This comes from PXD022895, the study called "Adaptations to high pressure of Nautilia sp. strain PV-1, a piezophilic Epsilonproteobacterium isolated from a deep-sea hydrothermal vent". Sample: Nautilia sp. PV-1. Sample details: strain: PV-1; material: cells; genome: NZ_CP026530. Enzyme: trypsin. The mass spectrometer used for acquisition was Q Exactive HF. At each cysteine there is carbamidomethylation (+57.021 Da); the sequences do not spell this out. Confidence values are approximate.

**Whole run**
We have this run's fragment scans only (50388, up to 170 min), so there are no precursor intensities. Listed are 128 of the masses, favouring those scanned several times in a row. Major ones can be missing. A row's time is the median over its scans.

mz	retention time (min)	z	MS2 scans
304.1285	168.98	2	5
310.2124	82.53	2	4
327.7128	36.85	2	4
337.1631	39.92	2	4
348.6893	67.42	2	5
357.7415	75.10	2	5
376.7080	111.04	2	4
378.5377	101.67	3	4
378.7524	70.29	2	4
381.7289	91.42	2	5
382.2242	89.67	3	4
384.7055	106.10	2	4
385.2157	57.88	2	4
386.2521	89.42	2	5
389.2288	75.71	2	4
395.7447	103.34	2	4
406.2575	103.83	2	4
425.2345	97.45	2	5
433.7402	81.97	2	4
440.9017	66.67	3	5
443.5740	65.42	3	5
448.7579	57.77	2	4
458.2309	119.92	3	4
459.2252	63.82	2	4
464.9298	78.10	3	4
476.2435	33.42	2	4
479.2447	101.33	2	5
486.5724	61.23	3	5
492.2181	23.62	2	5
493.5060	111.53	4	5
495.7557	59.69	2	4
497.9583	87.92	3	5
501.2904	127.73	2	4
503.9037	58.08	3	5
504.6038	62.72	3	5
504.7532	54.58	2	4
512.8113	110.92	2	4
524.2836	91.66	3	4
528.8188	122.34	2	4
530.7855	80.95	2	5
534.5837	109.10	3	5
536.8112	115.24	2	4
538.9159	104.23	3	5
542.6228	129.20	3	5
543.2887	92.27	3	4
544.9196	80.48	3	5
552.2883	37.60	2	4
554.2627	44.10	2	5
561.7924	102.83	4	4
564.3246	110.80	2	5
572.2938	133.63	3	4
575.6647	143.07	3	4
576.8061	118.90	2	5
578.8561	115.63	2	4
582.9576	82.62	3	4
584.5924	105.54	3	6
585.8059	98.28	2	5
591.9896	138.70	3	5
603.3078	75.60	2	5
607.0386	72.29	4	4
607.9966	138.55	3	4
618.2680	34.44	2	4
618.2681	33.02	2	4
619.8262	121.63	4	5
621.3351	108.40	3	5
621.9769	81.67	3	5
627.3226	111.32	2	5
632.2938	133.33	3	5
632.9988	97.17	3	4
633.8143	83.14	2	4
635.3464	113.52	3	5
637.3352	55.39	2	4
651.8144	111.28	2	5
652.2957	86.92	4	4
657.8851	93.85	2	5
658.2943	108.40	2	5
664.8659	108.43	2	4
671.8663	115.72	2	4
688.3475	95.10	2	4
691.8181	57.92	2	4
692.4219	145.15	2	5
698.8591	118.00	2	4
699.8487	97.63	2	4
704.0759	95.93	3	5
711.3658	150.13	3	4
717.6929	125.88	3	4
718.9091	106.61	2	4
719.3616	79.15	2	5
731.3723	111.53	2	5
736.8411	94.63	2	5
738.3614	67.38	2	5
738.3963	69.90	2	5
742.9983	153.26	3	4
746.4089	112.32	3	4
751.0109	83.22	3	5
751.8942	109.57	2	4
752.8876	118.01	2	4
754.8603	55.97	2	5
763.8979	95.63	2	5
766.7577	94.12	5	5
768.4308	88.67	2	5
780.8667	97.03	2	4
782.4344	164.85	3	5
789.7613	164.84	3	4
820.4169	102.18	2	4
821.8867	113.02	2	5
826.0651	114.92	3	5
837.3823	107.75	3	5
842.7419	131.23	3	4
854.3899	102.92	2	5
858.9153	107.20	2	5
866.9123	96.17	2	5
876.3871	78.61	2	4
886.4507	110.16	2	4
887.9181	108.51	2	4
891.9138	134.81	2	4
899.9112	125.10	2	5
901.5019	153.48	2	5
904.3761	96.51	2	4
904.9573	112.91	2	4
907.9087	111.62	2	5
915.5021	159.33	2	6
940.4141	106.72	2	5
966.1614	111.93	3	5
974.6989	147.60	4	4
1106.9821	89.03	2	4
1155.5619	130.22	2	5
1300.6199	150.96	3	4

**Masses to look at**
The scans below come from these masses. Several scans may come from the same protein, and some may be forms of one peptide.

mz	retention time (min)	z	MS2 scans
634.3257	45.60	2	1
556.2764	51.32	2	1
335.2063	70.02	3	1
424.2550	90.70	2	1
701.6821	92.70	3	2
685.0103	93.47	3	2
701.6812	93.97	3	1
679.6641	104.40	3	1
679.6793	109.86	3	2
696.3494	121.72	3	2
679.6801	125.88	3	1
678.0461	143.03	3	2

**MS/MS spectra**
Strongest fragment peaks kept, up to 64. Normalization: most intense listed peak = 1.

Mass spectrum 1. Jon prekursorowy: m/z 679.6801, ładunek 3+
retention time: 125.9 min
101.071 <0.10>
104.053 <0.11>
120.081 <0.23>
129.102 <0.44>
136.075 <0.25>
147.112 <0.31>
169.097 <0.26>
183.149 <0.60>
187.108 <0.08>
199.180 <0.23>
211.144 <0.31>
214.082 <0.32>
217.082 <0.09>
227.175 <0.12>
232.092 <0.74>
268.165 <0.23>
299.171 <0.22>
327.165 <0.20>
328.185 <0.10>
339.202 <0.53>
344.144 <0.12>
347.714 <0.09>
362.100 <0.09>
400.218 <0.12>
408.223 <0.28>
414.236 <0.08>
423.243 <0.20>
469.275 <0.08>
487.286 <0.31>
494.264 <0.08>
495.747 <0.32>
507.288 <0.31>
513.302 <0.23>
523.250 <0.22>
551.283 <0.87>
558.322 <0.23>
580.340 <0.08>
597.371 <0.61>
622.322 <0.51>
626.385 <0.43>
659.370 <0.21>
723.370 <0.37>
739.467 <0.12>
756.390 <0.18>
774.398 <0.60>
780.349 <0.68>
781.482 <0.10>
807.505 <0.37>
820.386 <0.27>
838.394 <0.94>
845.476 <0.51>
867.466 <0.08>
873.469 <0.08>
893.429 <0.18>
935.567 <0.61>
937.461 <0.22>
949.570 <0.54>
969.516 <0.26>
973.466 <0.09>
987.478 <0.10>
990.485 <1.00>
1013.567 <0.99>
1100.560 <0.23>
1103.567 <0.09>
Assignments: 147.11 is y1 +K; 494.26 is y4 +TM[Oxidation]V; 551.28 is y5 +G; 622.32 is y6 +A; 723.37 is y7 +T; 838.39 is y8 +D; 937.46 is y9 +V; 400.22 is b4; 513.30 is b5 +I; 626.39 is b6 +L; 739.47 is b7 +I; 969.52 is b9 +DD; 1100.56 is b10 +M; 129.10 is y1-H2O; 487.29 is y5-CH4SO; 558.32 is y6-CH4SO; 659.37 is y7-CH4SO; 774.40 is y8-CH4SO; 820.39 is y8-H2O; 873.47 is y9-CH4SO; 169.10 is b2-NH3; 328.19 is DVI internal; 344.14 is IDD internal; 362.10 is DDM internal; 104.05 is Imm-M
Match: GKDVILIDDMVDTAGTM[Oxidation]VK
Conf.: firm
Protein: Ribose-phosphate pyrophosphokinase (prs, B9L802, Nautilia profundicola)
Likely interfering peptide: LKANAVPIQIPIGAEDNFK (3+, m/z 680.05): 408.22 is y3; 523.25 is y4; 597.37 is b6; 780.35 is y7; 807.51 is b8; 893.43 is y8; 935.57 is b9; 990.49 is y9; 1103.57 is y10

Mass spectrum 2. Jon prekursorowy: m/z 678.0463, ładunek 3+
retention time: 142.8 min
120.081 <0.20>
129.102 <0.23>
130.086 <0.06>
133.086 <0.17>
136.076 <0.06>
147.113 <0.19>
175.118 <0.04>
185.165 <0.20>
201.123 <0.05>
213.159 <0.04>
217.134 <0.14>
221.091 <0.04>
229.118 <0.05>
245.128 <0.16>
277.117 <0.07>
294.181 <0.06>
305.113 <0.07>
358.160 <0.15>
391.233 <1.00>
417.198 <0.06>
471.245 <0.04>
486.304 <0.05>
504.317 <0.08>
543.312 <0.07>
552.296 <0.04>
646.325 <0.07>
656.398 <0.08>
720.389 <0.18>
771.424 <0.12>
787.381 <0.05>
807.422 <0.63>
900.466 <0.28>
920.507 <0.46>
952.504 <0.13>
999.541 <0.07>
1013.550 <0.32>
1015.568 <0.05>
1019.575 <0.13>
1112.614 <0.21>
Assignments: 147.11 is y1 +K; 294.18 is y2 +F; 391.23 is y3 +P; 504.32 is y4 +I; 720.39 is y6 +DT; 807.42 is y7 +S; 920.51 is y8 +I; 1019.58 is y9 +V; 543.31 is b5; 656.40 is b6 +L; 771.42 is b7 +D; 900.47 is b8 +E; 1013.55 is b9 +L; 1112.61 is b10 +V; 129.10 is y1-H2O; 130.09 is y1-NH3; 486.30 is y4-H2O; 185.17 is VL-CO internal; 201.12 is IS internal; 213.16 is VL internal; 217.13 is PF-CO internal; 229.12 is LD internal; 245.13 is PF internal; 358.16 is LDE internal; 417.20 is ISDT internal; 471.25 is LDEL internal; 120.08 is Imm-F
Match: IKDSVLDELVISDTIPFK
Conf.: firm
Protein: Ribose-phosphate pyrophosphokinase (prs, B9L802, Nautilia profundicola)

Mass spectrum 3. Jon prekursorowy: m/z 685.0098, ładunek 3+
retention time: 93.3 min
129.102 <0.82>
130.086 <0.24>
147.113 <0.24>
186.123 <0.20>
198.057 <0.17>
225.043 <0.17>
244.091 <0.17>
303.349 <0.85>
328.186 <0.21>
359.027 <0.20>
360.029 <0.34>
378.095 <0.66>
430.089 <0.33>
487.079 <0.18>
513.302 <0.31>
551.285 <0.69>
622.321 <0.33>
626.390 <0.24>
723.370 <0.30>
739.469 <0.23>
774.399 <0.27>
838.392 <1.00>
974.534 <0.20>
Relative to scan 1, the neutral mass is about 15.99 Da heavier. The peaks in common include scan 1's b5, b6, b7, y1, y5, y6, y7 and y8.
Assignments: 147.11 is y1 +K; 551.29 is y5; 622.32 is y6 +A; 723.37 is y7 +T; 838.39 is y8 +D; 186.12 is b2 +GK; 513.30 is b5 +DVI; 626.39 is b6 +L; 739.47 is b7 +I; 129.10 is y1-H2O; 130.09 is y1-NH3; 774.40 is y8-CH4SO; 328.19 is DVI internal; 378.10 is DDM[Oxidation] internal
Match: GKDVILIDDM[Oxidation]VDTAGTM[Oxidation]VK
Conf.: firm
Protein: Ribose-phosphate pyrophosphokinase (prs, B9L802, Nautilia profundicola)

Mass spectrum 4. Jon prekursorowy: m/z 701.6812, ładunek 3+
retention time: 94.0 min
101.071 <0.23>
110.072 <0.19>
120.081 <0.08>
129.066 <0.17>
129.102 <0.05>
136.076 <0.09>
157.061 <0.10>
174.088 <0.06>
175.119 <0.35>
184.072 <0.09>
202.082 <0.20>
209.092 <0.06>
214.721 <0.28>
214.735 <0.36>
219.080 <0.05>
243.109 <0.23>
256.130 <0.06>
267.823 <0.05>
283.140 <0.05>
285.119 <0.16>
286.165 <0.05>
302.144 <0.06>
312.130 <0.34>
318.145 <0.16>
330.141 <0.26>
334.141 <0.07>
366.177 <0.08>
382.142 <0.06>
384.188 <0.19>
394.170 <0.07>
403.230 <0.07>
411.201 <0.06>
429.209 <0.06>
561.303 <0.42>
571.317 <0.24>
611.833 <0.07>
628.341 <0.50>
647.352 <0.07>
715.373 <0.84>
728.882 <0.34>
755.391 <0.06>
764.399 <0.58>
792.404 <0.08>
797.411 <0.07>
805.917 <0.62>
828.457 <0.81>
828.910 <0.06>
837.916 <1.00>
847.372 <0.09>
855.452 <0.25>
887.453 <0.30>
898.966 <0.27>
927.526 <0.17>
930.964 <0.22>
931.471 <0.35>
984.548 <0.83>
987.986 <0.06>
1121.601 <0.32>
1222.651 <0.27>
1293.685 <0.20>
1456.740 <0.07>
Assignments: 175.12 is y1 +R; 403.23 is y3 +LD; 571.32 is y5 +PA; 286.17 is y5^2+; 628.34 is y6 +G; 715.37 is y7 +S; 828.46 is y8 +L; 927.53 is y9 +V; 984.55 is y10 +G; 1121.60 is y11 +H; 561.30 is y11^2+; 1222.65 is y12 +T; 611.83 is y12^2+; 1293.69 is y13 +A; 647.35 is y13^2+; 1456.74 is y14 +Y; 728.88 is y14^2+; 764.40 is y15^2+ +A; 837.92 is y16^2+ +M[Oxidation]; 887.45 is y17^2+ +V; 930.96 is y18^2+ +S; 987.99 is y19^2+ +N; 129.07 is b2 +GA; 243.11 is b3 +N; 330.14 is b4 +S; 429.21 is b5 +V; 755.39 is y15-H2O^2+; 805.92 is y16-CH4SO^2+; 828.91 is y16-H2O^2+; 855.45 is y17-CH4SO^2+; 898.97 is y18-CH4SO^2+; 312.13 is b4-H2O; 411.20 is b5-H2O; 101.07 is a2; 302.14 is a4; 174.09 is NS-CO internal; 184.07 is NS-H2O internal; 202.08 is NS internal; 219.08 is M[Oxidation]A internal; 318.15 is VM[Oxidation]A internal; 334.14 is SVM[Oxidation] internal; 382.14 is M[Oxidation]AY internal; 110.07 is Imm-H; 136.08 is Imm-Y; 931.47 is y18^2+ isotope
Match: GANSVM[Oxidation]AYATHGVLSGPALDR
Conf.: firm
Protein: Ribose-phosphate pyrophosphokinase (prs, B9L802, Nautilia profundicola)

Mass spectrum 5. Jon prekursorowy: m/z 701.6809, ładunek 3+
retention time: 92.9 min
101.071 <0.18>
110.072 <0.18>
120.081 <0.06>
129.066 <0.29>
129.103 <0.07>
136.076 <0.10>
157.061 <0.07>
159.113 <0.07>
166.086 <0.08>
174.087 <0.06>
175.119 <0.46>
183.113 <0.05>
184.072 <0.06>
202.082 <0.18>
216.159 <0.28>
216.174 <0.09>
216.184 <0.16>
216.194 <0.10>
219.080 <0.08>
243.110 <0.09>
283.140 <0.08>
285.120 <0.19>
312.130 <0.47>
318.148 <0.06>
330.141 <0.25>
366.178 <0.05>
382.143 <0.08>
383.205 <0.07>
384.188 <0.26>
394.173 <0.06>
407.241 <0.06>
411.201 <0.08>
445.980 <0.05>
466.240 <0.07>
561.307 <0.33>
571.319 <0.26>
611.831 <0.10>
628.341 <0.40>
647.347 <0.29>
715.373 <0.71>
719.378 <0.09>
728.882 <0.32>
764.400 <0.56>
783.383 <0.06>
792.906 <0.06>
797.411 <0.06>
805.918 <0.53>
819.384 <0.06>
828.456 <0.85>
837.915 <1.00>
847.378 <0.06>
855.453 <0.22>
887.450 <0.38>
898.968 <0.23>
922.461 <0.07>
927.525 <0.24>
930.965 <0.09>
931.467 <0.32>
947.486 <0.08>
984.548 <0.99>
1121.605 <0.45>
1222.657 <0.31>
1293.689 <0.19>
The same precursor as scan 4. Recurring here: scan 4's y12^2+, y13, y13^2+, y14^2+, y15^2+, y16^2+, y17^2+ and y18^2+.
Assignments: 175.12 is y1 +R; 571.32 is y5; 628.34 is y6 +G; 715.37 is y7 +S; 828.46 is y8 +L; 927.53 is y9 +V; 984.55 is y10 +G; 1121.61 is y11 +H; 561.31 is y11^2+; 1222.66 is y12 +T; 611.83 is y12^2+; 1293.69 is y13 +A; 647.35 is y13^2+; 728.88 is y14^2+ +Y; 764.40 is y15^2+ +A; 837.92 is y16^2+ +M[Oxidation]; 887.45 is y17^2+ +V; 930.97 is y18^2+ +S; 129.07 is b2 +GA; 243.11 is b3 +N; 330.14 is b4 +S; 805.92 is y16-CH4SO^2+; 855.45 is y17-CH4SO^2+; 898.97 is y18-CH4SO^2+; 922.46 is y18-NH3^2+; 312.13 is b4-H2O; 411.20 is b5-H2O; 101.07 is a2; 174.09 is NS-CO internal; 184.07 is NS-H2O internal; 202.08 is NS internal; 219.08 is M[Oxidation]A internal; 318.15 is VM[Oxidation]A internal; 382.14 is M[Oxidation]AY internal; 407.24 is HGVL internal; 110.07 is Imm-H; 136.08 is Imm-Y
Match: GANSVM[Oxidation]AYATHGVLSGPALDR
Conf.: firm
Protein: Ribose-phosphate pyrophosphokinase (prs, B9L802, Nautilia profundicola)

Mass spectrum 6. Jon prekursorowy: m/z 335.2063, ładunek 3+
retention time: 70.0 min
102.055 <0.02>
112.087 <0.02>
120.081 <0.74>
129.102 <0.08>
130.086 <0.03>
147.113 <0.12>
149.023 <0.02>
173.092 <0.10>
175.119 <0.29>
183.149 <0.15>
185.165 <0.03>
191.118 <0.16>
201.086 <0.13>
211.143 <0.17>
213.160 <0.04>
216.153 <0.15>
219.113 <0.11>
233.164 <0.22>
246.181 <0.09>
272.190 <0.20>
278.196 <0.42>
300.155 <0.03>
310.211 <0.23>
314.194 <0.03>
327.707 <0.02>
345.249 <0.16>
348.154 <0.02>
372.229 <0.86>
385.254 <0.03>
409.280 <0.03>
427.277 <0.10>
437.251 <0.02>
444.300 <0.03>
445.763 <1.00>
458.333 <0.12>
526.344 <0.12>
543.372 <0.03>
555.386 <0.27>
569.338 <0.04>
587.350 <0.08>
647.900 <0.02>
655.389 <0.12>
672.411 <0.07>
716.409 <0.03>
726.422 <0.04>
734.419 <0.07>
Assignments: 175.12 is y1 +R; 444.30 is y3 +IR; 543.37 is y4 +V; 272.19 is y4^2+; 672.41 is y5 +E; 372.23 is y6^2+ +A; 445.76 is y7^2+ +F; 314.19 is y2-NH3; 427.28 is y3-NH3; 526.34 is y4-NH3; 327.71 is y5-H2O^2+; 726.42 is y6-NH3; 437.25 is y7-NH3^2+; 233.16 is a2; 173.09 is AE-CO internal; 185.17 is VI-CO internal; 191.12 is FA-CO internal; 201.09 is AE internal; 213.16 is VI internal; 219.11 is FA internal; 300.16 is AEV internal; 348.15 is FAE internal; 102.06 is Imm-E; 112.09 is Imm-R-NH3; 120.08 is Imm-F
Match: LFAEVIRR
Conf.: firm
Protein: Ribose-phosphate pyrophosphokinase (prs, B9L802, Nautilia profundicola)

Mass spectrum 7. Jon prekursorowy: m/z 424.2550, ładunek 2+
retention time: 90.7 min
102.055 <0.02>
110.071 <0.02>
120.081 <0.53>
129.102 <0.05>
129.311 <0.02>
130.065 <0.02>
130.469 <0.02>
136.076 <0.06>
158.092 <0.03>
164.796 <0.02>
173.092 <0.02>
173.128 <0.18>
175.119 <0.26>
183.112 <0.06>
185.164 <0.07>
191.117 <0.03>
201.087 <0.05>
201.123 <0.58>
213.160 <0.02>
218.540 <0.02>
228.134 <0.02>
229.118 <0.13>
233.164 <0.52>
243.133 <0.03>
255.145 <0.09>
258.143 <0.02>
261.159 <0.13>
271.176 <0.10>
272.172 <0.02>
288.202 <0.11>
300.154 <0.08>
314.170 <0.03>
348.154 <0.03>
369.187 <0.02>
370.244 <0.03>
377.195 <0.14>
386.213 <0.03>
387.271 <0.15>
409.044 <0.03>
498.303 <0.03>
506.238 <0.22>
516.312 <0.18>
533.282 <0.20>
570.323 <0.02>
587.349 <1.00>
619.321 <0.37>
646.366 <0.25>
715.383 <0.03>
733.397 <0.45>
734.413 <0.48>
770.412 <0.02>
Against scan 6, this peptide measures about 156.10 Da lighter. The peaks in common include scan 6's y1. Shifted by that mass: that scan's y3 to 288.20 (y2 here), y4 to 387.27 (y3 here), y5 to 516.31 (y4 here).
Assignments: 175.12 is y1 +R; 288.20 is y2 +I; 387.27 is y3 +V; 516.31 is y4 +E; 587.35 is y5 +A; 734.41 is y6 +F; 261.16 is b2 +LF; 158.09 is y1-NH3; 271.18 is y2-NH3; 370.24 is y3-NH3; 498.30 is y4-H2O; 570.32 is y5-NH3; 233.16 is a2; 173.09 is AE-CO internal; 185.16 is VI-CO internal; 201.09 is AE internal; 201.12 is EV-CO internal; 213.16 is VI internal; 229.12 is EV internal; 300.15 is AEV internal; 348.15 is FAE internal; 102.06 is Imm-E; 120.08 is Imm-F
Match: LFAEVIR
Conf.: firm
Protein: Ribose-phosphate pyrophosphokinase (prs, B9L802, Nautilia profundicola)

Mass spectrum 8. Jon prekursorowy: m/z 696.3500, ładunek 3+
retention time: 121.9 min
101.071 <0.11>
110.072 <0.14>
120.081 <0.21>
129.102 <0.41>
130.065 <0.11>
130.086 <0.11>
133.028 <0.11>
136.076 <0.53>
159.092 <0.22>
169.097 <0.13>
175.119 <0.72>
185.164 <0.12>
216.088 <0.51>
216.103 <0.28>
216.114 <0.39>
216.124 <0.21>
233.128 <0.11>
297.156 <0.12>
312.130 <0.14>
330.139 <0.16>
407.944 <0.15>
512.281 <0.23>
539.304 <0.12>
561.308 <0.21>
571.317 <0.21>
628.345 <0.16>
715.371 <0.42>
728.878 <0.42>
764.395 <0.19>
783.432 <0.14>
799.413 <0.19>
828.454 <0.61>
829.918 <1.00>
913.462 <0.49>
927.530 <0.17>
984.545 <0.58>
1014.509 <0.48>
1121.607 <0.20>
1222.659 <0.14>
Relative to scan 5, this peptide measures about 15.99 Da lighter. Shared peaks include scan 5's y8, y9, y10, y11, y11^2+, y12, y14^2+ and y15^2+. Moved by the same mass, divided by the ion's charge: that scan's y16^2+ to 829.92.
Assignments: 175.12 is y1 +R; 571.32 is y5; 628.35 is y6 +G; 715.37 is y7 +S; 828.45 is y8 +L; 927.53 is y9 +V; 984.55 is y10 +G; 1121.61 is y11 +H; 561.31 is y11^2+; 1222.66 is y12 +T; 728.88 is y14^2+ +YA; 764.40 is y15^2+ +A; 829.92 is y16^2+ +M; 330.14 is b4; 312.13 is b4-H2O; 101.07 is a2; 169.10 is PA internal; 110.07 is Imm-H; 136.08 is Imm-Y
Match: GANSVMAYATHGVLSGPALDR
Conf.: firm
Protein: Ribose-phosphate pyrophosphokinase (prs, B9L802, Nautilia profundicola)

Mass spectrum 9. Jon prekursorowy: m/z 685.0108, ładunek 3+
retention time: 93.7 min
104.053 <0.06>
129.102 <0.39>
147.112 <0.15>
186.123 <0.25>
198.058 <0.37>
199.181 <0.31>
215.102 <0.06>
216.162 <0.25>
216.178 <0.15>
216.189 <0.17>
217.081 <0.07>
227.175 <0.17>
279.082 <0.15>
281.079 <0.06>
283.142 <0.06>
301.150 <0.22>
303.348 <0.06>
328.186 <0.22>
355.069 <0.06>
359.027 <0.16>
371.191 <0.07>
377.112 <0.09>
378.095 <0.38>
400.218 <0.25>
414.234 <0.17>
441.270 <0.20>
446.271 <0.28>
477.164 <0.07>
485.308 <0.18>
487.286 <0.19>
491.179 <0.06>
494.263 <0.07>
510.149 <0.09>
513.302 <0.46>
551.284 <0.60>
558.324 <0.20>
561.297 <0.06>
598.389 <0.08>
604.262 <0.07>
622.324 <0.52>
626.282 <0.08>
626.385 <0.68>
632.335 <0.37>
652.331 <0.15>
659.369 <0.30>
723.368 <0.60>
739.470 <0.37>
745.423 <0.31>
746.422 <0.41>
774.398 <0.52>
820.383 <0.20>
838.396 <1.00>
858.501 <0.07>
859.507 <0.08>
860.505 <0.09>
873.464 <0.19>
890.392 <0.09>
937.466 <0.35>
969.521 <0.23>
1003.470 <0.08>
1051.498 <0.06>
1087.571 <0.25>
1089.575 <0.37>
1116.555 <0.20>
The same precursor as scan 3 and at about the same time. Recurring here: scan 3's b5, b6, b7, y1, y5, y6, y7 and y8.
Assignments: 147.11 is y1 +K; 494.26 is y4 +TM[Oxidation]V; 551.28 is y5 +G; 622.32 is y6 +A; 723.37 is y7 +T; 838.40 is y8 +D; 937.47 is y9 +V; 186.12 is b2 +GK; 301.15 is b3 +D; 400.22 is b4 +V; 513.30 is b5 +I; 626.39 is b6 +L; 739.47 is b7 +I; 969.52 is b9 +DD; 1116.56 is b10 +M[Oxidation]; 129.10 is y1-H2O; 487.29 is y5-CH4SO; 558.32 is y6-CH4SO; 659.37 is y7-CH4SO; 774.40 is y8-CH4SO; 820.38 is y8-H2O; 873.46 is y9-CH4SO; 283.14 is b3-H2O; 485.31 is a5; 598.39 is a6; 199.18 is IL-CO internal; 215.10 is DV internal; 217.08 is DT internal; 227.18 is IL internal; 328.19 is DVI internal; 378.10 is DDM[Oxidation] internal; 441.27 is DVIL internal; 477.16 is DDM[Oxidation]V internal; 491.18 is IDDM[Oxidation] internal; 104.05 is Imm-M
Match: GKDVILIDDM[Oxidation]VDTAGTM[Oxidation]VK
Conf.: firm
Protein: Ribose-phosphate pyrophosphokinase (prs, B9L802, Nautilia profundicola)

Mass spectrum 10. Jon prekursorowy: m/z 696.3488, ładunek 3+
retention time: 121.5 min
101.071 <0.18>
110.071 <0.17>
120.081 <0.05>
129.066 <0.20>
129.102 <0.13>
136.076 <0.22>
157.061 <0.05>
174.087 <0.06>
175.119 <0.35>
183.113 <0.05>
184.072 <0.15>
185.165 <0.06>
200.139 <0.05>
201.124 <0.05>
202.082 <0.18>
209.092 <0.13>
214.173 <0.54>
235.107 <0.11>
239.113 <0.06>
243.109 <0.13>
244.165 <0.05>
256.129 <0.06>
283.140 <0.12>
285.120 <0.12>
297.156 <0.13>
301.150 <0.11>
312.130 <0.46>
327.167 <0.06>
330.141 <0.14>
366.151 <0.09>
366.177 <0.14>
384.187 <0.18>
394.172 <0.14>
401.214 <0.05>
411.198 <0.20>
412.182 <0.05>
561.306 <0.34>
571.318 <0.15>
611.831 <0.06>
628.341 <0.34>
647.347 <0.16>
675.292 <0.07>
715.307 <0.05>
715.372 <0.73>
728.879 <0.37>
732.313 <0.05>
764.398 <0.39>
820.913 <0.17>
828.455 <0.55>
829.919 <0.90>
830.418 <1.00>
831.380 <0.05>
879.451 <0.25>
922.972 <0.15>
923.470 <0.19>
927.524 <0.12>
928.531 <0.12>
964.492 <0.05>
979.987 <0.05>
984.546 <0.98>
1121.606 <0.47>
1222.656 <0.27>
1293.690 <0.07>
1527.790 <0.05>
The same precursor as scan 8 and at about the same time. Recurring here: that scan's y9, y10, y11, y11^2+, y12, y14^2+, y15^2+ and y16^2+.
Assignments: 175.12 is y1 +R; 571.32 is y5; 628.34 is y6 +G; 715.37 is y7 +S; 828.46 is y8 +L; 927.52 is y9 +V; 984.55 is y10 +G; 1121.61 is y11 +H; 561.31 is y11^2+; 1222.66 is y12 +T; 611.83 is y12^2+; 1293.69 is y13 +A; 647.35 is y13^2+; 728.88 is y14^2+ +Y; 1527.79 is y15 +A; 764.40 is y15^2+; 829.92 is y16^2+ +M; 879.45 is y17^2+ +V; 922.97 is y18^2+ +S; 979.99 is y19^2+ +N; 129.07 is b2 +GA; 243.11 is b3 +N; 330.14 is b4 +S; 820.91 is y16-H2O^2+; 312.13 is b4-H2O; 411.20 is b5-H2O; 412.18 is b5-NH3; 101.07 is a2; 174.09 is NS-CO internal; 183.11 is LS-H2O internal; 184.07 is NS-H2O internal; 201.12 is LS internal; 202.08 is NS internal; 235.11 is AY internal; 239.11 is TH internal; 283.14 is NSV-H2O internal; 301.15 is NSV internal; 366.15 is MAY internal; 110.07 is Imm-H; 136.08 is Imm-Y; 830.42 is y16^2+ isotope; 923.47 is y18^2+ isotope; 928.53 is y9 isotope
Match: GANSVMAYATHGVLSGPALDR
Conf.: firm
Protein: Ribose-phosphate pyrophosphokinase (prs, B9L802, Nautilia profundicola)

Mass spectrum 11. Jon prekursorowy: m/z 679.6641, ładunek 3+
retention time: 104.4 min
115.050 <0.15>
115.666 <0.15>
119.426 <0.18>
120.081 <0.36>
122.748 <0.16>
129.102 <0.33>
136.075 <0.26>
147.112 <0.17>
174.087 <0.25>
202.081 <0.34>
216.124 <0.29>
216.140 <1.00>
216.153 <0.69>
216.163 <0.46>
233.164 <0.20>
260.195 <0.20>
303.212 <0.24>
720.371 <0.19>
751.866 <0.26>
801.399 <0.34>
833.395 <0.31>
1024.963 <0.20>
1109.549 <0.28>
Assignments: none made
Match: unidentified

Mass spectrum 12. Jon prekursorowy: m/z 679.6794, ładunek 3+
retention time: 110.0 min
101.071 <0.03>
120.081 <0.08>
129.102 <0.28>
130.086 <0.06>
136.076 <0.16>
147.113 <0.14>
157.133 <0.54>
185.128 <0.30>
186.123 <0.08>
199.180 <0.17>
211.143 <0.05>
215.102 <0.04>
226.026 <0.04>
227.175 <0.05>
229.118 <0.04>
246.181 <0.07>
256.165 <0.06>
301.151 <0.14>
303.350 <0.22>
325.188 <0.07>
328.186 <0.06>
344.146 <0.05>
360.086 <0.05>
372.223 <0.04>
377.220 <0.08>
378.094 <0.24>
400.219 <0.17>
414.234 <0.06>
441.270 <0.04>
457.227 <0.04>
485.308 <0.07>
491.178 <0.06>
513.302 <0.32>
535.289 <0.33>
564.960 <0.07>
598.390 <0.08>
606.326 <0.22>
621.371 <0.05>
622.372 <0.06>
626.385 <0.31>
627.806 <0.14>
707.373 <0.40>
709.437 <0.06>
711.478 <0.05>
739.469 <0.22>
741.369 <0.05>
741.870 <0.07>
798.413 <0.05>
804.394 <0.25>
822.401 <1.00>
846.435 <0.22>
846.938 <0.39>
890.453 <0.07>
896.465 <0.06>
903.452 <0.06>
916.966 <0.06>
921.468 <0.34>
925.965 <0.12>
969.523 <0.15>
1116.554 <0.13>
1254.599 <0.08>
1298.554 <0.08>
The same precursor as scan 1, but 16 min earlier. A modification may sit on another residue here, which would move the fragments between the two sites. Shared peaks include scan 1's b4, b5, b6, b7, b9 and y1.
Assignments: 147.11 is y1 +K; 246.18 is y2 +V; 377.22 is y3 +M; 535.29 is y5 +GT; 606.33 is y6 +A; 707.37 is y7 +T; 822.40 is y8 +D; 921.47 is y9 +V; 1298.55 is y12 +DDM[Oxidation]; 186.12 is b2 +GK; 301.15 is b3 +D; 400.22 is b4 +V; 513.30 is b5 +I; 626.39 is b6 +L; 739.47 is b7 +I; 969.52 is b9 +DD; 1116.55 is b10 +M[Oxidation]; 129.10 is y1-H2O; 130.09 is y1-NH3; 804.39 is y8-H2O; 903.45 is y9-H2O; 372.22 is a4; 485.31 is a5; 598.39 is a6; 711.48 is a7; 199.18 is IL-CO internal; 215.10 is DV internal; 227.18 is IL internal; 229.12 is ID internal; 328.19 is DVI internal; 344.15 is IDD internal; 378.09 is DDM[Oxidation] internal; 441.27 is DVIL internal; 457.23 is LIDD internal; 491.18 is IDDM[Oxidation] internal
Match: GKDVILIDDM[Oxidation]VDTAGTMVK
Conf.: firm
Protein: Ribose-phosphate pyrophosphokinase (prs, B9L802, Nautilia profundicola)

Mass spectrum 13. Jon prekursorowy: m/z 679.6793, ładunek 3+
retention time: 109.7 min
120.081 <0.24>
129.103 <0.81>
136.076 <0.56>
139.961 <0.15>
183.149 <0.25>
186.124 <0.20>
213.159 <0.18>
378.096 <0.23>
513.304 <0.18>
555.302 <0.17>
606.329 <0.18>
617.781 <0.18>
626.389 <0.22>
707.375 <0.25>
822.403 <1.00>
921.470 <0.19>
Same precursor as scan 12 and at about the same time. The peaks in common include scan 12's b2, b5, b6, y6, y7, y8 and y9.
Assignments: 606.33 is y6; 707.38 is y7 +T; 822.40 is y8 +D; 921.47 is y9 +V; 186.12 is b2 +GK; 513.30 is b5 +DVI; 626.39 is b6 +L; 129.10 is y1-H2O; 213.16 is VI internal; 378.10 is DDM[Oxidation] internal
Match: GKDVILIDDM[Oxidation]VDTAGTMVK
Conf.: good
Protein: Ribose-phosphate pyrophosphokinase (prs, B9L802, Nautilia profundicola)

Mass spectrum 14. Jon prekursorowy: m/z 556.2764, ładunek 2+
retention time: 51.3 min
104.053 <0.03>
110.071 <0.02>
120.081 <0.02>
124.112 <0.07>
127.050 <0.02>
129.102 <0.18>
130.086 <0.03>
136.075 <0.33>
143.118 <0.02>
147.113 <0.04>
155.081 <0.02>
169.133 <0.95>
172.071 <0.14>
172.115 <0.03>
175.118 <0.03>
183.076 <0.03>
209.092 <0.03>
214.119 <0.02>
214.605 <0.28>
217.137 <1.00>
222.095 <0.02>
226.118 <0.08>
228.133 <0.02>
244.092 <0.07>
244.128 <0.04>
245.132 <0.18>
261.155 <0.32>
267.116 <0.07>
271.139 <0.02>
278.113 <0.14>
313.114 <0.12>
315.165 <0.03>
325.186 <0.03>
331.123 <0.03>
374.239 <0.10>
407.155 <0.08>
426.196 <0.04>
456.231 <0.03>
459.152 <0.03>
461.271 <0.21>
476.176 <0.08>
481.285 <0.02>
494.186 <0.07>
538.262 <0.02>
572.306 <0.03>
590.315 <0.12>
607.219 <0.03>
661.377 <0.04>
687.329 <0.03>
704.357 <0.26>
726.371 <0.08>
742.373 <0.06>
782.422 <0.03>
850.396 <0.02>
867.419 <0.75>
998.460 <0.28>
Assignments: 147.11 is y1 +K; 261.16 is y2 +N; 374.24 is y3 +I; 461.27 is y4 +S; 590.32 is y5 +E; 704.36 is y6 +N; 867.42 is y7 +Y; 998.46 is y8 +M; 245.13 is b2 +IM; 129.10 is y1-H2O; 130.09 is y1-NH3; 244.13 is y2-NH3; 572.31 is y5-H2O; 687.33 is y6-NH3; 850.40 is y7-NH3; 217.14 is a2; 228.13 is IN internal; 244.09 is NE internal; 278.11 is YN internal; 313.11 is NES-H2O internal; 315.17 is SIN internal; 331.12 is NES internal; 407.16 is YNE internal; 494.19 is YNES internal; 104.05 is Imm-M; 136.08 is Imm-Y
Match: IMYNESINK
Conf.: firm
Protein: Ribose-phosphate pyrophosphokinase (prs, B9L802, Nautilia profundicola)

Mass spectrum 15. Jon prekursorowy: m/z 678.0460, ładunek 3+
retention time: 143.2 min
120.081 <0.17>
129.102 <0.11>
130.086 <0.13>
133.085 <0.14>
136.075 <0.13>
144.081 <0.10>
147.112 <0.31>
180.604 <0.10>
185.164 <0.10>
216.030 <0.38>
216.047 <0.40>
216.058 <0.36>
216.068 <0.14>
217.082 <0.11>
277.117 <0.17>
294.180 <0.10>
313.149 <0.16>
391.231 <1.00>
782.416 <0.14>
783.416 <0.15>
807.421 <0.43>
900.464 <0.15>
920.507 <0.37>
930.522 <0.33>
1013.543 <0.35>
Same precursor as scan 2 and at about the same time. Recurring here: scan 2's b8, b9, y1, y2, y3, y7 and y8.
Assignments: 147.11 is y1 +K; 294.18 is y2 +F; 391.23 is y3 +P; 807.42 is y7; 920.51 is y8 +I; 900.46 is b8; 1013.54 is b9 +L; 129.10 is y1-H2O; 130.09 is y1-NH3; 217.08 is DT internal; 120.08 is Imm-F
Match: IKDSVLDELVISDTIPFK
Conf.: good
Protein: Ribose-phosphate pyrophosphokinase (prs, B9L802, Nautilia profundicola)

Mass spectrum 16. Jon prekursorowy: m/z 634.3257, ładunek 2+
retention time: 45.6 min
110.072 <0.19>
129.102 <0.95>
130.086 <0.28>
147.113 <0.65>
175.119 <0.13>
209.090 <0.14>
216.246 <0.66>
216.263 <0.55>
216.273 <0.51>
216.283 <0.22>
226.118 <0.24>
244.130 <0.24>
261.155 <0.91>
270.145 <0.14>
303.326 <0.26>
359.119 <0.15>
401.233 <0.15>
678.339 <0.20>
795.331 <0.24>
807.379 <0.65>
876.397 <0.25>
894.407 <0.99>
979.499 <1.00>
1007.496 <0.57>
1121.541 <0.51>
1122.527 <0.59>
Relative to scan 14, the neutral mass is about 156.10 Da heavier. Recurring here: scan 14's y1 and y2. Moved by the same mass: scan 14's b2 to 401.23 (b3 here).
Assignments: 147.11 is y1 +K; 261.16 is y2 +N; 401.23 is b3 +RIM; 678.34 is b5 +YN; 807.38 is b6 +E; 894.41 is b7 +S; 1007.50 is b8 +I; 1121.54 is b9 +N; 129.10 is y1-H2O; 130.09 is y1-NH3; 244.13 is y2-NH3; 876.40 is b7-H2O; 979.50 is a8
Match: RIMYNESINK
Conf.: good
Protein: Ribose-phosphate pyrophosphokinase (prs, B9L802, Nautilia profundicola)

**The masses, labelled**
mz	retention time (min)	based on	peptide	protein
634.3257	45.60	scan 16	RIMYNESINK	prs
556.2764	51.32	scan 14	IMYNESINK	prs
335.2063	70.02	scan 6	LFAEVIRR	prs
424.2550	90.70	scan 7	LFAEVIR	prs
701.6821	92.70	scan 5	GANSVM[Oxidation]AYATHGVLSGPALDR	prs
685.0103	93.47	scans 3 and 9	GKDVILIDDM[Oxidation]VDTAGTM[Oxidation]VK	prs
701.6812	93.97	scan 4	GANSVM[Oxidation]AYATHGVLSGPALDR	prs
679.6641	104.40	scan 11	unknown	-
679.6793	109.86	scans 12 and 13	GKDVILIDDM[Oxidation]VDTAGTMVK	prs
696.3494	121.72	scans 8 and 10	GANSVMAYATHGVLSGPALDR	prs
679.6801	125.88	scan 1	GKDVILIDDMVDTAGTM[Oxidation]VK	prs
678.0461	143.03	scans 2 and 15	IKDSVLDELVISDTIPFK	prs

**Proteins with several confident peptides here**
- Scans 1, 2, 3, 4, 5, 6, 7, 8, 9, 10, 12, 13, 14, 15 and 16: 7 peptides of Ribose-phosphate pyrophosphokinase (prs, B9L802, Nautilia profundicola). These scans cover residues 210-228, 237-275 and 289-305 of its 308 residues.